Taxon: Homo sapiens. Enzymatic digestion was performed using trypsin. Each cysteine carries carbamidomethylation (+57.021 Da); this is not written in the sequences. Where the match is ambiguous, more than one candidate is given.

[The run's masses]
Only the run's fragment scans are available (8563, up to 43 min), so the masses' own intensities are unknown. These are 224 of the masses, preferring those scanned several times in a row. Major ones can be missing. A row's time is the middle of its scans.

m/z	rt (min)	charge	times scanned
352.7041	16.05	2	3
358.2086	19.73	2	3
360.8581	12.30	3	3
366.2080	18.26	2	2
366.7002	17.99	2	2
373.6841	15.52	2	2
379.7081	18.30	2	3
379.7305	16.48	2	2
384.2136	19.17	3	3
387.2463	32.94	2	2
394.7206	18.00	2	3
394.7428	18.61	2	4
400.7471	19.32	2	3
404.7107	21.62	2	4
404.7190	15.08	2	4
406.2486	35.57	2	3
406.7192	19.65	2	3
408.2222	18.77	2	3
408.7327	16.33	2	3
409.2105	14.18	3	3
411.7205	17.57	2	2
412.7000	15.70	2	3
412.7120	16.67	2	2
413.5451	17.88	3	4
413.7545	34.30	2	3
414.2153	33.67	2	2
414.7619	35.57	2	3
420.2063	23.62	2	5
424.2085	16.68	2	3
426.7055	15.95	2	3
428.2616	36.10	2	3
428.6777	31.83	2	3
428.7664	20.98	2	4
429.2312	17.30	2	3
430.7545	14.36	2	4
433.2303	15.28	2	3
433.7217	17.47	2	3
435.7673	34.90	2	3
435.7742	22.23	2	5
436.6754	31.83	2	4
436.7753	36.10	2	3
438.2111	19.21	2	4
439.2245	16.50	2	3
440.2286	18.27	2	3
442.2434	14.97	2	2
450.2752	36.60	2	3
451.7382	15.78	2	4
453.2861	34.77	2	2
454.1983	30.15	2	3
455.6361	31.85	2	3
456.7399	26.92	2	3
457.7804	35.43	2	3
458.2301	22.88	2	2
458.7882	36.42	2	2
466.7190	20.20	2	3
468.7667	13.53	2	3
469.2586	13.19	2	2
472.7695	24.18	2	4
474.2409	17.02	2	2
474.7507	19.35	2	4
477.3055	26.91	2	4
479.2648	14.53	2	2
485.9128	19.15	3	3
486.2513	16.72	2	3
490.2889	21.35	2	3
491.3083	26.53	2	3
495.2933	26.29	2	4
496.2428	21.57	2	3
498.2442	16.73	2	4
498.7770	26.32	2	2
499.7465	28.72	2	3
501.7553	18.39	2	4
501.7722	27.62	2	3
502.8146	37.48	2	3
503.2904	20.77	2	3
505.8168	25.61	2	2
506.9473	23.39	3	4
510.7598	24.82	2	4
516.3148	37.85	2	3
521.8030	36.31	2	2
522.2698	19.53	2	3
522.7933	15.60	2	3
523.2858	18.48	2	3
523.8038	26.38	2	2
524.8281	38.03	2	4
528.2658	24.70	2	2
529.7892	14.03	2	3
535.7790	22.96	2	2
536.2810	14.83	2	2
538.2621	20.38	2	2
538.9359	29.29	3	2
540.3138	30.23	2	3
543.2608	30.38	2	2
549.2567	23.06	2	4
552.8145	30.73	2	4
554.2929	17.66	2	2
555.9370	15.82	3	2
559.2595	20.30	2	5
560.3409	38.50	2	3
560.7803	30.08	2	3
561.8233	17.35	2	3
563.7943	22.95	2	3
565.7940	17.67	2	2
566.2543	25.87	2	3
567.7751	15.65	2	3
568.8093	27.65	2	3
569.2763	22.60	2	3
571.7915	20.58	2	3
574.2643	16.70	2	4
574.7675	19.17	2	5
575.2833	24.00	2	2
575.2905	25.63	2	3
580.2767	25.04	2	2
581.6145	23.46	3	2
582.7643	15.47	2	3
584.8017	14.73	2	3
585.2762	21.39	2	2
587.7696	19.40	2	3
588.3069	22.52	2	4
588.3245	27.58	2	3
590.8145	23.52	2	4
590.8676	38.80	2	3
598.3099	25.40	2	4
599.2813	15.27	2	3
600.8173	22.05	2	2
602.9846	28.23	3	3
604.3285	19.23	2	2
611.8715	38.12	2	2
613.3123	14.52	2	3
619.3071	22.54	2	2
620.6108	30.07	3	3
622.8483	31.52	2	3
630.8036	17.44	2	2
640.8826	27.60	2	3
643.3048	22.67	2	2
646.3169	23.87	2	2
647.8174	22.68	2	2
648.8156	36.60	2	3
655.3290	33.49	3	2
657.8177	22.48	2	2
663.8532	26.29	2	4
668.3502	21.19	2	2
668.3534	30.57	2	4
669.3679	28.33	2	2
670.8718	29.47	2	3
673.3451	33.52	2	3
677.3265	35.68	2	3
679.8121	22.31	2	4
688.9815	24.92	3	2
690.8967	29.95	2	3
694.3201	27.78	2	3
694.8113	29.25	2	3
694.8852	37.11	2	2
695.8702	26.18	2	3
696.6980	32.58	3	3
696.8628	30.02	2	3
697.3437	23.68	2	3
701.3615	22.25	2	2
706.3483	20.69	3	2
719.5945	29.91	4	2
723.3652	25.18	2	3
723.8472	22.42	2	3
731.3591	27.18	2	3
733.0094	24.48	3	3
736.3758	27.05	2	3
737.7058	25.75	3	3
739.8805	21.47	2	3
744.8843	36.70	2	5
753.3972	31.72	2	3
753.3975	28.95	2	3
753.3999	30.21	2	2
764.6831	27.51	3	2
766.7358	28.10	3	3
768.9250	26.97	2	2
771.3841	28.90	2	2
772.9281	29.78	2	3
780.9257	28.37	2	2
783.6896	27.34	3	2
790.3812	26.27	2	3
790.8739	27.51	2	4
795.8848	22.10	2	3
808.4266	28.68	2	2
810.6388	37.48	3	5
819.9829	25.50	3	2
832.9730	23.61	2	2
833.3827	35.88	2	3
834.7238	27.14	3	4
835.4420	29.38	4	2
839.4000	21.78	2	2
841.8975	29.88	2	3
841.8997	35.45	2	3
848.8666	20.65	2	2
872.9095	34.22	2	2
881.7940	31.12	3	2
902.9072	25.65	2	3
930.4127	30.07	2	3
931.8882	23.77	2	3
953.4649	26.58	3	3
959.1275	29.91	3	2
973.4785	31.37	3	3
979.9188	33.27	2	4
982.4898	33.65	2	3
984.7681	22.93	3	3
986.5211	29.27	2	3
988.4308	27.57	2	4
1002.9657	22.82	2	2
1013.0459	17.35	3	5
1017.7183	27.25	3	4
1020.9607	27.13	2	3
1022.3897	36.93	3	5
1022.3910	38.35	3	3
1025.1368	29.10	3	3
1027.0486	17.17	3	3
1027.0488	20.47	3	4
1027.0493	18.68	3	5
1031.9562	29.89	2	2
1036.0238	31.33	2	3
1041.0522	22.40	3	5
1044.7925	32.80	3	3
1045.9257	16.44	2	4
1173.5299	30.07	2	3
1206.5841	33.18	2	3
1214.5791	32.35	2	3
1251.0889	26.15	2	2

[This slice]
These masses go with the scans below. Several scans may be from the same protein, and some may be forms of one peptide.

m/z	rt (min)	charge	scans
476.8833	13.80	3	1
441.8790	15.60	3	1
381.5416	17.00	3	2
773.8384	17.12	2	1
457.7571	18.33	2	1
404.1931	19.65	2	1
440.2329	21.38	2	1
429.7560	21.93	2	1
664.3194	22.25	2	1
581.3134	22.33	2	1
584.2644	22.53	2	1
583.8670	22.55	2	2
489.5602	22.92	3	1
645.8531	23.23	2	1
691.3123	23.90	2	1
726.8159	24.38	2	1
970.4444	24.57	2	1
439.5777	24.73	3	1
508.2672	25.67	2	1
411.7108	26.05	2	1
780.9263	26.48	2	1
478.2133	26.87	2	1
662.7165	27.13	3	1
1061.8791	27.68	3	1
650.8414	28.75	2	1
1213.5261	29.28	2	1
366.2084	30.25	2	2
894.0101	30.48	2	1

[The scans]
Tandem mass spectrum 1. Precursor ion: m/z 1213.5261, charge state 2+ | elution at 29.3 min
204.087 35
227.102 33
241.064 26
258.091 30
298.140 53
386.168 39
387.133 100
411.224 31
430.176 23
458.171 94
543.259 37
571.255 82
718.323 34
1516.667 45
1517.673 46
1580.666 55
Identified fragments:
y3	386.168
y14	1580.666
b2	258.091
b3	387.133
b4	458.171
b5	571.255
b6	718.323
y14-64	1516.667
a4	430.176
a5	543.259
PE internal	227.102
PEA internal	298.140
PEAL internal	411.224
y14-64 13C	1517.673
Best hit: CPEALFQPSFLGM(+15.99)ESCGIHET
Posterior probability: 90%
Protein: Actin, cytoplasmic 2 (ACTG1, P63261) (or a close relative)

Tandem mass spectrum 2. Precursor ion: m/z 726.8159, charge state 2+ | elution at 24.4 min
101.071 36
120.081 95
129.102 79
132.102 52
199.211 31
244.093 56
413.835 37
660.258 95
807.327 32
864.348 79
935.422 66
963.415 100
Identified fragments:
y1	132.102
b6	660.258
b7	807.327
b8	864.348
b9	963.415
a9	935.422
NE internal	244.093
imm. F	120.081
Best hit: GDRSEDFGVNEDL
Posterior probability: 90%
Protein: Annexin A1 (ANXA1, P04083)

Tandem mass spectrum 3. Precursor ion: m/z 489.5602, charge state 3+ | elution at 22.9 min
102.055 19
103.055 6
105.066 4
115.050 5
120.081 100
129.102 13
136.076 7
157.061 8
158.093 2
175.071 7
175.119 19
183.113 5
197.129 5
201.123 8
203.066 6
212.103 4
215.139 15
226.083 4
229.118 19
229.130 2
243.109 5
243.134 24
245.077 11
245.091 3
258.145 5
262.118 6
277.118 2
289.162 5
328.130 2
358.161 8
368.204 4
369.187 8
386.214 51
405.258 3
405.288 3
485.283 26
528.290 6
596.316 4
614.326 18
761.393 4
Identified fragments:
y1	175.119
y2	289.162
y3	386.214
y4	485.283
y5	614.326
y6	761.393
b2	203.066
y1-17	158.093
y3-18	368.204
y3-17	369.187
y5-18	596.316
a2	175.071
VP internal	197.129
EV-28 internal	201.123
PN internal	212.103
EV internal	229.118
NQ internal	243.109
FN internal	262.118
FE internal	277.118
imm. E	102.055
imm. F	120.081
Best hit: SDFNQNFEVPNR
Posterior probability: 99%
Protein: Myeloid cell nuclear differentiation antigen (MNDA, P41218)

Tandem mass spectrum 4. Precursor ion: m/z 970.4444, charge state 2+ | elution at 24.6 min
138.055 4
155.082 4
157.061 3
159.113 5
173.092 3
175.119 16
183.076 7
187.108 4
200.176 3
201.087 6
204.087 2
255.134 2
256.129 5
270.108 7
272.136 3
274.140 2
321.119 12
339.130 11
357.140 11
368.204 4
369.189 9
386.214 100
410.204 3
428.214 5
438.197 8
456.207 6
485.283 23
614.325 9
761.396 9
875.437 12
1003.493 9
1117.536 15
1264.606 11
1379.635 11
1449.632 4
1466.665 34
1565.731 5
Compared with scan 3, this peptide measures about 473.22 Da heavier. The peaks in common include that scan's y1, y3, y4, y5 and y6.
Identified fragments:
y1	175.119
y3	386.214
y4	485.283
y5	614.325
y6	761.396
y7	875.437
y8	1003.493
y9	1117.536
y10	1264.606
y11	1379.635
y12	1466.665
y13	1565.731
b2	201.087
y2-17	272.136
y3-18	368.204
y3-17	369.189
y12-17	1449.632
b2-18	183.076
b3-18	270.108
b4-18	357.140
b5-18	456.207
a2	173.092
SV-28 internal	159.113
SV internal	187.108
SSV-18 internal	256.129
SSV internal	274.140
Best hit: EASSVSDFNQNFEVPNR
Posterior probability: 99%
Protein: Myeloid cell nuclear differentiation antigen (MNDA, P41218)

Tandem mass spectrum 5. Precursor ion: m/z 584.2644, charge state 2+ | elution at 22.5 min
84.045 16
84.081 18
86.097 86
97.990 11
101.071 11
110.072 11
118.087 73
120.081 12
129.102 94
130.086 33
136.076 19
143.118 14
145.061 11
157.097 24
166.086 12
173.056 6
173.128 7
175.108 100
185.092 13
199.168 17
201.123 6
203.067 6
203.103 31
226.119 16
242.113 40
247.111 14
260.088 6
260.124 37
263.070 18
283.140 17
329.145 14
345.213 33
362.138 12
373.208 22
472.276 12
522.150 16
Identified fragments:
y1	118.087
y2	175.108
b2	203.103
b3	260.124
b4	373.208
b5	472.276
y2-18	157.097
y4-18	329.145
b2-18	185.092
b3-18	242.113
a4	345.213
SG internal	145.061
GD internal	173.056
DS internal	203.067
VM(+15.99) internal	247.111
DSG internal	260.088
M(+15.99)D internal	263.070
VM(+15.99)D internal	362.138
imm. L/I	86.097
Best hit: TTGIVM(+15.99)DSGDGV
Posterior probability: 99%
Protein: Actin, cytoplasmic 2 (ACTG1, P63261) (or a close relative)

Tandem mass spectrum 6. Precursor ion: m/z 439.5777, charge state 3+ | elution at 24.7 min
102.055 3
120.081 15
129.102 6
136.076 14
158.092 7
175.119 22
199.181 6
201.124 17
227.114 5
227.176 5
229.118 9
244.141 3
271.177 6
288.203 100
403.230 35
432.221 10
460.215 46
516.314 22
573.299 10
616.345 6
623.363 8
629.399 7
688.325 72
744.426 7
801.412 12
Identified fragments:
y1	175.119
y2	288.203
y3	403.230
y4	516.314
y5	629.399
y6	744.426
b2	244.141
b4	460.215
b5	573.299
b6	688.325
b7	801.412
y1-17	158.092
y2-17	271.177
b2-17	227.114
a4	432.221
LL-28 internal	199.181
ID-28 internal	201.124
LL internal	227.176
ID internal	229.118
imm. E	102.055
Best hit: SRSEIDLLDIR
Posterior probability: 99%
Protein: Annexin A3 (ANXA3, P12429)

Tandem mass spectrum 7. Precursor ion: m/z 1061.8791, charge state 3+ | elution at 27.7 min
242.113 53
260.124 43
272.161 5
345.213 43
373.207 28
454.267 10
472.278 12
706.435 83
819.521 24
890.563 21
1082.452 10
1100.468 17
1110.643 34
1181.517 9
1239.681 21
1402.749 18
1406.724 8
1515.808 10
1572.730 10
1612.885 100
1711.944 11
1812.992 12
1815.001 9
Against scan 5, the neutral mass is about 2016.10 Da heavier. Shared peaks include that scan's b3, b4 and b5.
Identified fragments:
y6	706.435
y7	819.521
y8	890.563
y10	1110.643
y11	1239.681
y12	1402.749
y14	1612.885
y15	1711.944
y16	1812.992
b3	260.124
b4	373.207
b5	472.278
y6-17^2	345.213
b3-18	242.113
b5-18	454.267
TGI internal	272.161
Best hit: TTGIVMDSGDGVTHTVPIYEGYALPHAILR
Posterior probability: 90%
Protein: Actin, cytoplasmic 2 (ACTG1, P63261) (or a close relative)

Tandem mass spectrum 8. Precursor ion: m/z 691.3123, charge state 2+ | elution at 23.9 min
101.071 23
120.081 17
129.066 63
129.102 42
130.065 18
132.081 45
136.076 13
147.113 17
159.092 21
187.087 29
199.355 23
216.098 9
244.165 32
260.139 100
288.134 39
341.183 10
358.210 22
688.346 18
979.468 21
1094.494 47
Identified fragments:
y1	147.113
y2	244.165
y3	358.210
y6	688.346
y9	979.468
y10	1094.494
b2	288.134
y1-18	129.102
y3-17	341.183
a2	260.139
imm. F	120.081
imm. W	159.092
Best hit: TWDSGFCAVNPK
Posterior probability: 99%
Protein: Coronin-1A (CORO1A, P31146)

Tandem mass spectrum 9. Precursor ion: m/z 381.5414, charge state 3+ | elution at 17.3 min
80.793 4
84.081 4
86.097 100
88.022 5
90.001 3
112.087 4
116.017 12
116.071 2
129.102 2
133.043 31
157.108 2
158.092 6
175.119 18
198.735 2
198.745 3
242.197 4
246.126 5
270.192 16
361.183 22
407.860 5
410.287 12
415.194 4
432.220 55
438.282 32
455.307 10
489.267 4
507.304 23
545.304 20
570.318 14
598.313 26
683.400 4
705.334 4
Identified fragments:
y1	175.119
y3	361.183
y4	432.220
y5	545.304
y6	705.334
b2	270.192
b4	438.282
b5	598.313
y1-18	157.108
y1-17	158.092
y4-17	415.194
a2	242.197
a4	410.287
a5	570.318
imm. L/I	86.097
imm. R-17	112.087
imm. C(cam)	133.043
Best hit: RIPACIAGER
Posterior probability: 99%
Protein: Neutrophil defensin 3 (DEFA3, P59666) (or a close relative)

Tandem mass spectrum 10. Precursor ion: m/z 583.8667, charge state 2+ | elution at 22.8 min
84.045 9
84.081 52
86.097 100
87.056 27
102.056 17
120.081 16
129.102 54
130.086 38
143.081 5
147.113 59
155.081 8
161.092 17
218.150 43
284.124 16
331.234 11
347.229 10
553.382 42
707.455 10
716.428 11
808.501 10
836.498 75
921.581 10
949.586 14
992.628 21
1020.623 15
Identified fragments: none made
Best hit: no confident match

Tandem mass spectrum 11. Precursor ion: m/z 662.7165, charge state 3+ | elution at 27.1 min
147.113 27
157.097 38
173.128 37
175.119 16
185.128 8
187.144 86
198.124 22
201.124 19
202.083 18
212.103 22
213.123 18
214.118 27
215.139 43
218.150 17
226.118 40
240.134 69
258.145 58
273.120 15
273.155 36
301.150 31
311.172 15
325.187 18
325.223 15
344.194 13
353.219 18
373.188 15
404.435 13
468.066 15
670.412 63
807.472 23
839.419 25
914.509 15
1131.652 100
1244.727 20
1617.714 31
Identified fragments:
y1	147.113
y2	218.150
y6	670.412
y7	807.472
y10	1131.652
y11	1244.727
b2	157.097
b3	258.145
y2-17	201.124
b3-18	240.134
b4-18	353.219
IA internal	185.128
TI-28 internal	187.144
SGG internal	202.083
PN internal	212.103
GGV internal	214.118
TI internal	215.139
ASGG internal	273.120
SGGV internal	301.150
LPN internal	325.187
Best hit: GVTIASGGVLPNIHPELLAK
Posterior probability: 90%
Protein: Core histone macro-H2A.1 (MACROH2A1, O75367)

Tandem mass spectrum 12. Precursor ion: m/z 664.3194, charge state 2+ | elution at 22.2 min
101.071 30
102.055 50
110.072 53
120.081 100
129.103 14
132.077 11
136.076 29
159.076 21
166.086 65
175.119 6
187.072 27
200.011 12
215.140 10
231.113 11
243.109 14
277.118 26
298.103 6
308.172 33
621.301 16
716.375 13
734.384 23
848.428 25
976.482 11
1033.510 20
Identified fragments:
y1	166.086
b3	308.172
b6	621.301
b7	734.384
b8	848.428
b9	976.482
b10	1033.510
y2-18	277.118
b7-18	716.375
GE-28 internal	159.076
GE internal	187.072
TL internal	215.140
NQ internal	243.109
imm. Q	101.071
imm. E	102.055
imm. H	110.072
imm. F	120.081
Best hit: LGHPDTLNQGEF
Posterior probability: 99%
Protein: Protein S100-A9 (S100A9, P06702)

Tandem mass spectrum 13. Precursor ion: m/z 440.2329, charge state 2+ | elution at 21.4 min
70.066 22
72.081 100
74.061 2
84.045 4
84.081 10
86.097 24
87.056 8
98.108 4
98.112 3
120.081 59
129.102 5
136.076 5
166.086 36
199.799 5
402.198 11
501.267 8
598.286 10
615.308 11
Identified fragments:
y1	166.086
b4	402.198
b5	501.267
b6	615.308
b6-17	598.286
imm. V	72.081
imm. T	74.061
imm. K-17	84.081
imm. N	87.056
imm. F	120.081
Best hit: KGTDVNVF
Posterior probability: 99%
Protein: Annexin A1 (ANXA1, P04083)

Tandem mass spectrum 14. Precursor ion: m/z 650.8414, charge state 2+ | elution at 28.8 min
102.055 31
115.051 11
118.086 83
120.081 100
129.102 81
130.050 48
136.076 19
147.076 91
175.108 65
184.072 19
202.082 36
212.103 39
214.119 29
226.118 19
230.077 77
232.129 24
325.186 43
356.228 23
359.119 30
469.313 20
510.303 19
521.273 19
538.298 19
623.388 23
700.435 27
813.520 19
Identified fragments:
y1	118.086
y2	175.108
y3	232.129
y7	700.435
y8	813.520
b2	230.077
b3	359.119
y3-18	214.119
a2	202.082
LNK internal	356.228
LNKL internal	469.313
imm. E	102.055
Best hit: NDEELNKLLGGV
Posterior probability: 99%
Protein: Histone H2AX (H2AX, P16104) (or a close relative)

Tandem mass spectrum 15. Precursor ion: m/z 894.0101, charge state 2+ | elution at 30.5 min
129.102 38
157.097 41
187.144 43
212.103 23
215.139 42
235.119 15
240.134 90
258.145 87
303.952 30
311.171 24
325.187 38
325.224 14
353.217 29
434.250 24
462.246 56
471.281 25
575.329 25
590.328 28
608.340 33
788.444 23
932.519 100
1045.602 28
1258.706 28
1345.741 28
Compared with scan 11, the neutral mass is about 199.12 Da lighter. Recurring here: that scan's b2 and b3. Moved by the same mass: that scan's y6 to 471.281 (y4 here), y7 to 608.340 (y5 here), y10 to 932.519 (y8 here), y11 to 1045.602 (y9 here).
Identified fragments:
y4	471.281
y5	608.340
y8	932.519
y9	1045.602
y12	1258.706
y13	1345.741
b2	157.097
b3	258.145
y5-18	590.328
b3-18	240.134
b4-18	353.217
a2	129.102
TI-28 internal	187.144
PN internal	212.103
TI internal	215.139
HP internal	235.119
LPN internal	325.187
PNIH internal	462.246
Best hit: GVTIASGGVLPNIHPELL
Posterior probability: 90%
Protein: Core histone macro-H2A.1 (MACROH2A1, O75367)

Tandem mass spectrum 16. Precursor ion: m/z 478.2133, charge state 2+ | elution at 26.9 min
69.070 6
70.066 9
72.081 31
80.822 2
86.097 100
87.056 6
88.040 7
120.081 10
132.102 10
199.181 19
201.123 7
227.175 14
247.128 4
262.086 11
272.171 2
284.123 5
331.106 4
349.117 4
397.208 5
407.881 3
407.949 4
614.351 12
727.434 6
Identified fragments:
y1	132.102
y2	247.128
b2	262.086
b3	349.117
b3-18	331.106
a1	87.056
imm. V	72.081
imm. L/I	86.097
imm. D	88.040
imm. F	120.081
Best hit: NM(+15.99)SFVNDL
Posterior probability: 60%
Protein: Adipocyte plasma membrane-associated protein (APMAP, Q9HDC9), if the peptide is right

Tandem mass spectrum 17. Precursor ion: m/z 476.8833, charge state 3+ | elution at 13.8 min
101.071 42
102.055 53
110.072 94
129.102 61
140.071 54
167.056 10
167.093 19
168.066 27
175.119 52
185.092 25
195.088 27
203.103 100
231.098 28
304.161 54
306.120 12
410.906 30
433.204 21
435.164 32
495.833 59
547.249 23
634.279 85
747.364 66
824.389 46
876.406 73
Identified fragments:
y1	175.119
y2	304.161
y3	433.204
y4	547.249
y5	634.279
y6	747.364
y7	876.406
b2	231.098
a2	203.103
GH-28 internal	167.093
GH internal	195.088
imm. Q	101.071
imm. E	102.055
imm. H	110.072
Best hit: TEQGHELSNEER
Posterior probability: 99%
Protein: 14-3-3 protein beta/alpha (YWHAB, P31946)

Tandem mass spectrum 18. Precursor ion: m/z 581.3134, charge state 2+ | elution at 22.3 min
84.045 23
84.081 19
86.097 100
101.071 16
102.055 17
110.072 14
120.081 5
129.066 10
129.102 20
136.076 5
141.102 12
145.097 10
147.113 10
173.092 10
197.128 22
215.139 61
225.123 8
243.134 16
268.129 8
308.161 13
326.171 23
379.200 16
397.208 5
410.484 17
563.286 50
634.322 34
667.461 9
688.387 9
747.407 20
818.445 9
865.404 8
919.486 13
Identified fragments:
y1	147.113
y3	379.200
y5	563.286
y6	634.322
y7	747.407
y8	818.445
y9	919.486
b2	243.134
y1-18	129.102
b2-18	225.123
b3-18	326.171
b4-18	397.208
a1	102.055
a2	215.139
TA-28 internal	145.097
TA internal	173.092
imm. E-18	84.045
imm. K-17	84.081
imm. L/I	86.097
Best hit: EITALAPSTMK
Posterior probability: 99%
Protein: Actin, cytoplasmic 2 (ACTG1, P63261) (or a close relative)

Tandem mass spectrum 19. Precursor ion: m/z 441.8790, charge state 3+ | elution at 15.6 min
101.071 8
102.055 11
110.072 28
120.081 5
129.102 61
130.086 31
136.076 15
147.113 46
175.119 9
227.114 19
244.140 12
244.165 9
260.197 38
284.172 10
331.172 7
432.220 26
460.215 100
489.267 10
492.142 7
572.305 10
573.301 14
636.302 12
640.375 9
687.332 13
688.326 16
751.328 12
Identified fragments:
y1	147.113
y2	260.197
y4	489.267
y5	636.302
y6	751.328
b2	244.140
b3	331.172
b4	460.215
b5	573.301
b6	688.326
y1-18	129.102
y1-17	130.086
y5-64	572.305
y6-64	687.332
b2-17	227.114
a4	432.220
DM(+15.99)ND internal	492.142
imm. E	102.055
Best hit: SRSEIDM(+15.99)NDIK
Posterior probability: 99%
Protein: Annexin A1 (ANXA1, P04083)

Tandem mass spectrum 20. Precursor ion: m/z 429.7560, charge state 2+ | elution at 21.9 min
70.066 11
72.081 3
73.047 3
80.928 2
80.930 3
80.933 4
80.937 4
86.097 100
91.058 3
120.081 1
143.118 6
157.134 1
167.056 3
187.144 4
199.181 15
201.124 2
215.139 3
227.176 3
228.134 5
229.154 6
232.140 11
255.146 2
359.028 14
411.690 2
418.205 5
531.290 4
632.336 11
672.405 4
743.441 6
Identified fragments:
y2	232.140
y4	418.205
y5	531.290
y6	632.336
b2	227.176
a2	199.181
LT-28 internal	187.144
LT internal	215.139
imm. L/I	86.097
Best hit: LLTLADGR
Posterior probability: 95%
Protein: Annexin A3 (ANXA3, P12429)

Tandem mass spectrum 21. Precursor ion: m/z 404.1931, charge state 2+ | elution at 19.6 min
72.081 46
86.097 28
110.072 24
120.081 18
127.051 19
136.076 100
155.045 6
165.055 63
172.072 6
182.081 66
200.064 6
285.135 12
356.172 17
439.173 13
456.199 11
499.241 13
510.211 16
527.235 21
Identified fragments:
y1	182.081
b2	172.072
b4	456.199
b5	527.235
b2-17	155.045
b4-17	439.173
b5-17	510.211
a5	499.241
FH internal	285.135
FHA internal	356.172
imm. V	72.081
imm. H	110.072
imm. F	120.081
imm. Y	136.076
Best hit: GNFHAVY
Posterior probability: 98%
Protein: Protein S100-A8 (S100A8, P05109)

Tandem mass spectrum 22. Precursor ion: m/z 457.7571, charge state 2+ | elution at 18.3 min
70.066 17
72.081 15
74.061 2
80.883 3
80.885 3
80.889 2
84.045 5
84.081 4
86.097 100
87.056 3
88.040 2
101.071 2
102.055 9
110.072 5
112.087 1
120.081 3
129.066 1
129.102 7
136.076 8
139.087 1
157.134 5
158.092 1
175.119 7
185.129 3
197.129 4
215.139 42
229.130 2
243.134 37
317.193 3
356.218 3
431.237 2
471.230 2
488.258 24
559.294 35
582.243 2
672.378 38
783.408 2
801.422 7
Identified fragments:
y1	175.119
y3	317.193
y4	431.237
y5	488.258
y6	559.294
y7	672.378
y8	801.422
b2	243.134
b3	356.218
y1-17	158.092
y2-17	229.130
y5-17	471.230
y8-18	783.408
a2	215.139
AG-28 internal	101.071
AG internal	129.066
LA-28 internal	157.134
LA internal	185.129
imm. E-18	84.045
imm. L/I	86.097
imm. N	87.056
imm. E	102.055
imm. R-17	112.087
Best hit: LELAGNAAR
Posterior probability: 99%
Protein: Histone H2AX (H2AX, P16104) (or a close relative)

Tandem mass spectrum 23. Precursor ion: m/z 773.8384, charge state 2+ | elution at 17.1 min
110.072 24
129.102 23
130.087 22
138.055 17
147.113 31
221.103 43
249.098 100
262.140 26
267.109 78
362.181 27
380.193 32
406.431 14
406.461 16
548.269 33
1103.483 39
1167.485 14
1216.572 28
Identified fragments:
y1	147.113
y2	262.140
y5	548.269
y10	1167.485
b2	267.109
b3	380.193
y1-18	129.102
y1-17	130.087
y10-64	1103.483
y11-64	1216.572
b2-18	249.098
b3-18	362.181
imm. H	110.072
Best hit: EHIM(+15.99)EDLDTNADK
Posterior probability: 90%
Protein: Protein S100-A9 (S100A9, P06702)

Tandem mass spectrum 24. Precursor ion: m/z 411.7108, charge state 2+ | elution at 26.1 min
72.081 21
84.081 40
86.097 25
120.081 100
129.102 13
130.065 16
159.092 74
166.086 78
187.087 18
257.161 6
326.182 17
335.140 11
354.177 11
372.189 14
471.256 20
Identified fragments:
y1	166.086
b3	257.161
b4	372.189
b5	471.256
b4-18	354.177
imm. V	72.081
imm. K-17	84.081
imm. F	120.081
imm. W	159.092
Best hit: KGADVWF
Posterior probability: 98%
Protein: Protein S100-A8 (S100A8, P05109)

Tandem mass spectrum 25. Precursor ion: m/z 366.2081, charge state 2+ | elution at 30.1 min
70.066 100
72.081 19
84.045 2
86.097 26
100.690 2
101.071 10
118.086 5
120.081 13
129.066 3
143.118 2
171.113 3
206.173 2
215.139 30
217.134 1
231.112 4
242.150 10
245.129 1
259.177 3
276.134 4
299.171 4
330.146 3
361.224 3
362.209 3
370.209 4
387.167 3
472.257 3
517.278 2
Identified fragments:
y1	118.086
y2	215.139
y3	362.209
b2	129.066
b3	242.150
b4	370.209
b5	517.278
y4-18	472.257
a2	101.071
GL-28 internal	143.118
GL internal	171.113
FP-28 internal	217.134
FP internal	245.129
QF internal	276.134
GLQ internal	299.171
imm. P	70.066
imm. V	72.081
imm. Q-17	84.045
imm. L/I	86.097
imm. F	120.081
Best hit: AGLQFPV
Posterior probability: 95%
Protein: Histone H2AX (H2AX, P16104) (or a close relative)

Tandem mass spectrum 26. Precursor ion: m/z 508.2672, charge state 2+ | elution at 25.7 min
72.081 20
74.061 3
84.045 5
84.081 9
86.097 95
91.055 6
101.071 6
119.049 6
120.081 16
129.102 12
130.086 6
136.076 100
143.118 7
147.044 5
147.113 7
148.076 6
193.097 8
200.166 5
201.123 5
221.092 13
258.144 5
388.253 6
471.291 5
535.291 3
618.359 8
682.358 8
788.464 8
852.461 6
Identified fragments:
y1	147.113
y3	388.253
y4	535.291
y5	682.358
y7	852.461
b2	221.092
y1-18	129.102
y1-17	130.086
y2-17	258.144
y4-64	471.291
y5-64	618.359
y7-64	788.464
a2	193.097
imm. Q-17	84.045
imm. K-17	84.081
imm. L/I	86.097
imm. Q	101.071
imm. F	120.081
imm. Y	136.076
Best hit: YGLFM(+15.99)LQK
Posterior probability: 99%
Protein: Myeloid cell nuclear differentiation antigen (MNDA, P41218)

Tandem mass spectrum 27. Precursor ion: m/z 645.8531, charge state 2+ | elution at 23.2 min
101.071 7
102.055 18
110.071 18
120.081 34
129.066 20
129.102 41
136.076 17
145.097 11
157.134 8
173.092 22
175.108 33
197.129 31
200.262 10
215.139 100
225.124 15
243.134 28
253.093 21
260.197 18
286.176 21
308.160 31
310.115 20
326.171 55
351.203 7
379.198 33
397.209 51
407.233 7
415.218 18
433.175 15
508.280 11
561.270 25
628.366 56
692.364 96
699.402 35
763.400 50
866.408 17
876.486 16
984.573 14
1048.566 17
Against scan 18, this peptide measures about 129.08 Da heavier. Shared peaks include that scan's b2. Moved by the same mass: that scan's y3 to 508.280 (y4 here), y5 to 692.364 (y6 here), y6 to 763.400 (y7 here), y7 to 876.486 (y8 here), y9 to 1048.566 (y10 here).
Identified fragments:
y2	260.197
y3	407.233
y4	508.280
y6	692.364
y7	763.400
y8	876.486
y10	1048.566
b2	243.134
b4	415.218
y6-64	628.366
y7-64	699.402
y10-64	984.573
b2-18	225.124
b3-18	326.171
b4-18	397.209
a1	102.055
a2	215.139
TA-28 internal	145.097
TA internal	173.092
ITA internal	286.176
PSTM(+15.99) internal	433.175
PSTM(+15.99)K internal	561.270
Best hit: EITALAPSTM(+15.99)KI
Posterior probability: 99%
Protein: Actin, cytoplasmic 2 (ACTG1, P63261) (or a close relative)

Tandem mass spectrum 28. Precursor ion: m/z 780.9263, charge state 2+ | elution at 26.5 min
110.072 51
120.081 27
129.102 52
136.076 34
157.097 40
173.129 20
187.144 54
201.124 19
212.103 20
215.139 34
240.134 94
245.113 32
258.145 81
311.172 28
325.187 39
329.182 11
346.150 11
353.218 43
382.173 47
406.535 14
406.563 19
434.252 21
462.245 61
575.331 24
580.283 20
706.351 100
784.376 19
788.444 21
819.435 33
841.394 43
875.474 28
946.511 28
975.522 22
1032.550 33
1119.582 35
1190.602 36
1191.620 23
Relative to scan 15, the neutral mass is about 226.17 Da lighter. The peaks in common include that scan's b2 and b3. Moved by the same mass: that scan's y4 to 245.113 (y2 here), y5 to 382.173 (y3 here), y8 to 706.351 (y6 here), y9 to 819.435 (y7 here), y12 to 1032.550 (y10 here).
Identified fragments:
y2	245.113
y3	382.173
y6	706.351
y7	819.435
y9	975.522
y10	1032.550
y11	1119.582
b2	157.097
b3	258.145
b3-18	240.134
b4-18	353.218
a2	129.102
VT-28 internal	173.129
TI-28 internal	187.144
VT internal	201.124
PN internal	212.103
TI internal	215.139
LPN internal	325.187
IASG internal	329.182
PNIH internal	462.245
imm. H	110.072
Best hit: GVTIASGGVLPNIHPE
Posterior probability: 99%
Protein: Core histone macro-H2A.1 (MACROH2A1, O75367)

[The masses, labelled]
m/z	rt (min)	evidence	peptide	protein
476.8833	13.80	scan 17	TEQGHELSNEER	YWHAB
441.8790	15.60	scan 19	SRSEIDM(+15.99)NDIK	ANXA1
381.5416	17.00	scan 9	RIPACIAGER	DEFA3 (or a close relative)
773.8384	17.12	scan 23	EHIM(+15.99)EDLDTNADK	S100A9
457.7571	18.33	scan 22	LELAGNAAR	H2AX (or a close relative)
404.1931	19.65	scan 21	GNFHAVY	S100A8
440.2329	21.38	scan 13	KGTDVNVF	ANXA1
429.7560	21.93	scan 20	LLTLADGR	ANXA3
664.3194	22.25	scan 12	LGHPDTLNQGEF	S100A9
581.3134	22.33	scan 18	EITALAPSTMK	ACTG1 (or a close relative)
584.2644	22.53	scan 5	TTGIVM(+15.99)DSGDGV	ACTG1 (or a close relative)
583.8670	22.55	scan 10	not assigned	-
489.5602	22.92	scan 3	SDFNQNFEVPNR	MNDA
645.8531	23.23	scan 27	EITALAPSTM(+15.99)KI	ACTG1 (or a close relative)
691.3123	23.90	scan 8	TWDSGFCAVNPK	CORO1A
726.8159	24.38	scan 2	GDRSEDFGVNEDL	ANXA1
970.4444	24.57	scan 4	EASSVSDFNQNFEVPNR	MNDA
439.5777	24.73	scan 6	SRSEIDLLDIR	ANXA3
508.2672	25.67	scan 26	YGLFM(+15.99)LQK	MNDA
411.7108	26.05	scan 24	KGADVWF	S100A8
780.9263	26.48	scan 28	GVTIASGGVLPNIHPE	MACROH2A1
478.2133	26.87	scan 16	NM(+15.99)SFVNDL (uncertain)	APMAP, if the peptide is right
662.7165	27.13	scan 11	GVTIASGGVLPNIHPELLAK	MACROH2A1
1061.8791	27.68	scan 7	TTGIVMDSGDGVTHTVPIYEGYALPHAILR	ACTG1 (or a close relative)
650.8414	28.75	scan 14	NDEELNKLLGGV	H2AX (or a close relative)
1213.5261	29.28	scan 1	CPEALFQPSFLGM(+15.99)ESCGIHET	ACTG1 (or a close relative)
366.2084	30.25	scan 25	AGLQFPV	H2AX (or a close relative)
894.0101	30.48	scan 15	GVTIASGGVLPNIHPELL	MACROH2A1

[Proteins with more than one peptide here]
- Scans 1, 5, 7, 18 and 27: 5 peptides of Actin, cytoplasmic 2 (ACTG1, P63261). These scans cover residues 148-177, 257-277 and 316-327 of its 375 residues. Each could also come from a close relative.
- Scans 2, 13 and 19: 3 peptides of Annexin A1 (ANXA1, P04083). These scans cover residues 186-198, 214-221 and 302-312 of its 346 residues.
- Scans 3, 4 and 26: 3 peptides of Myeloid cell nuclear differentiation antigen (MNDA, P41218). These scans cover residues 282-298 and 322-329 of its 407 residues.
- Scans 6 and 20: 2 peptides of Annexin A3 (ANXA3, P12429). These scans cover residues 156-163 and 278-288 of its 323 residues.
- Scans 11, 15 and 28: 3 peptides of Core histone macro-H2A.1 (MACROH2A1, O75367). These scans cover residues 97-116 of its 369 residues.
- Scans 12 and 23: 2 peptides of Protein S100-A9 (S100A9, P06702). These scans cover residues 26-37 and 60-72 of its 114 residues.
- Scans 14, 22 and 25: 3 peptides of Histone H2AX (H2AX, P16104). These scans cover residues 22-28, 64-72 and 90-101 of its 143 residues. Each could also come from a close relative.
- Scans 21 and 24: 2 peptides of Protein S100-A8 (S100A8, P05109). These scans cover residues 24-30 and 49-55 of its 93 residues.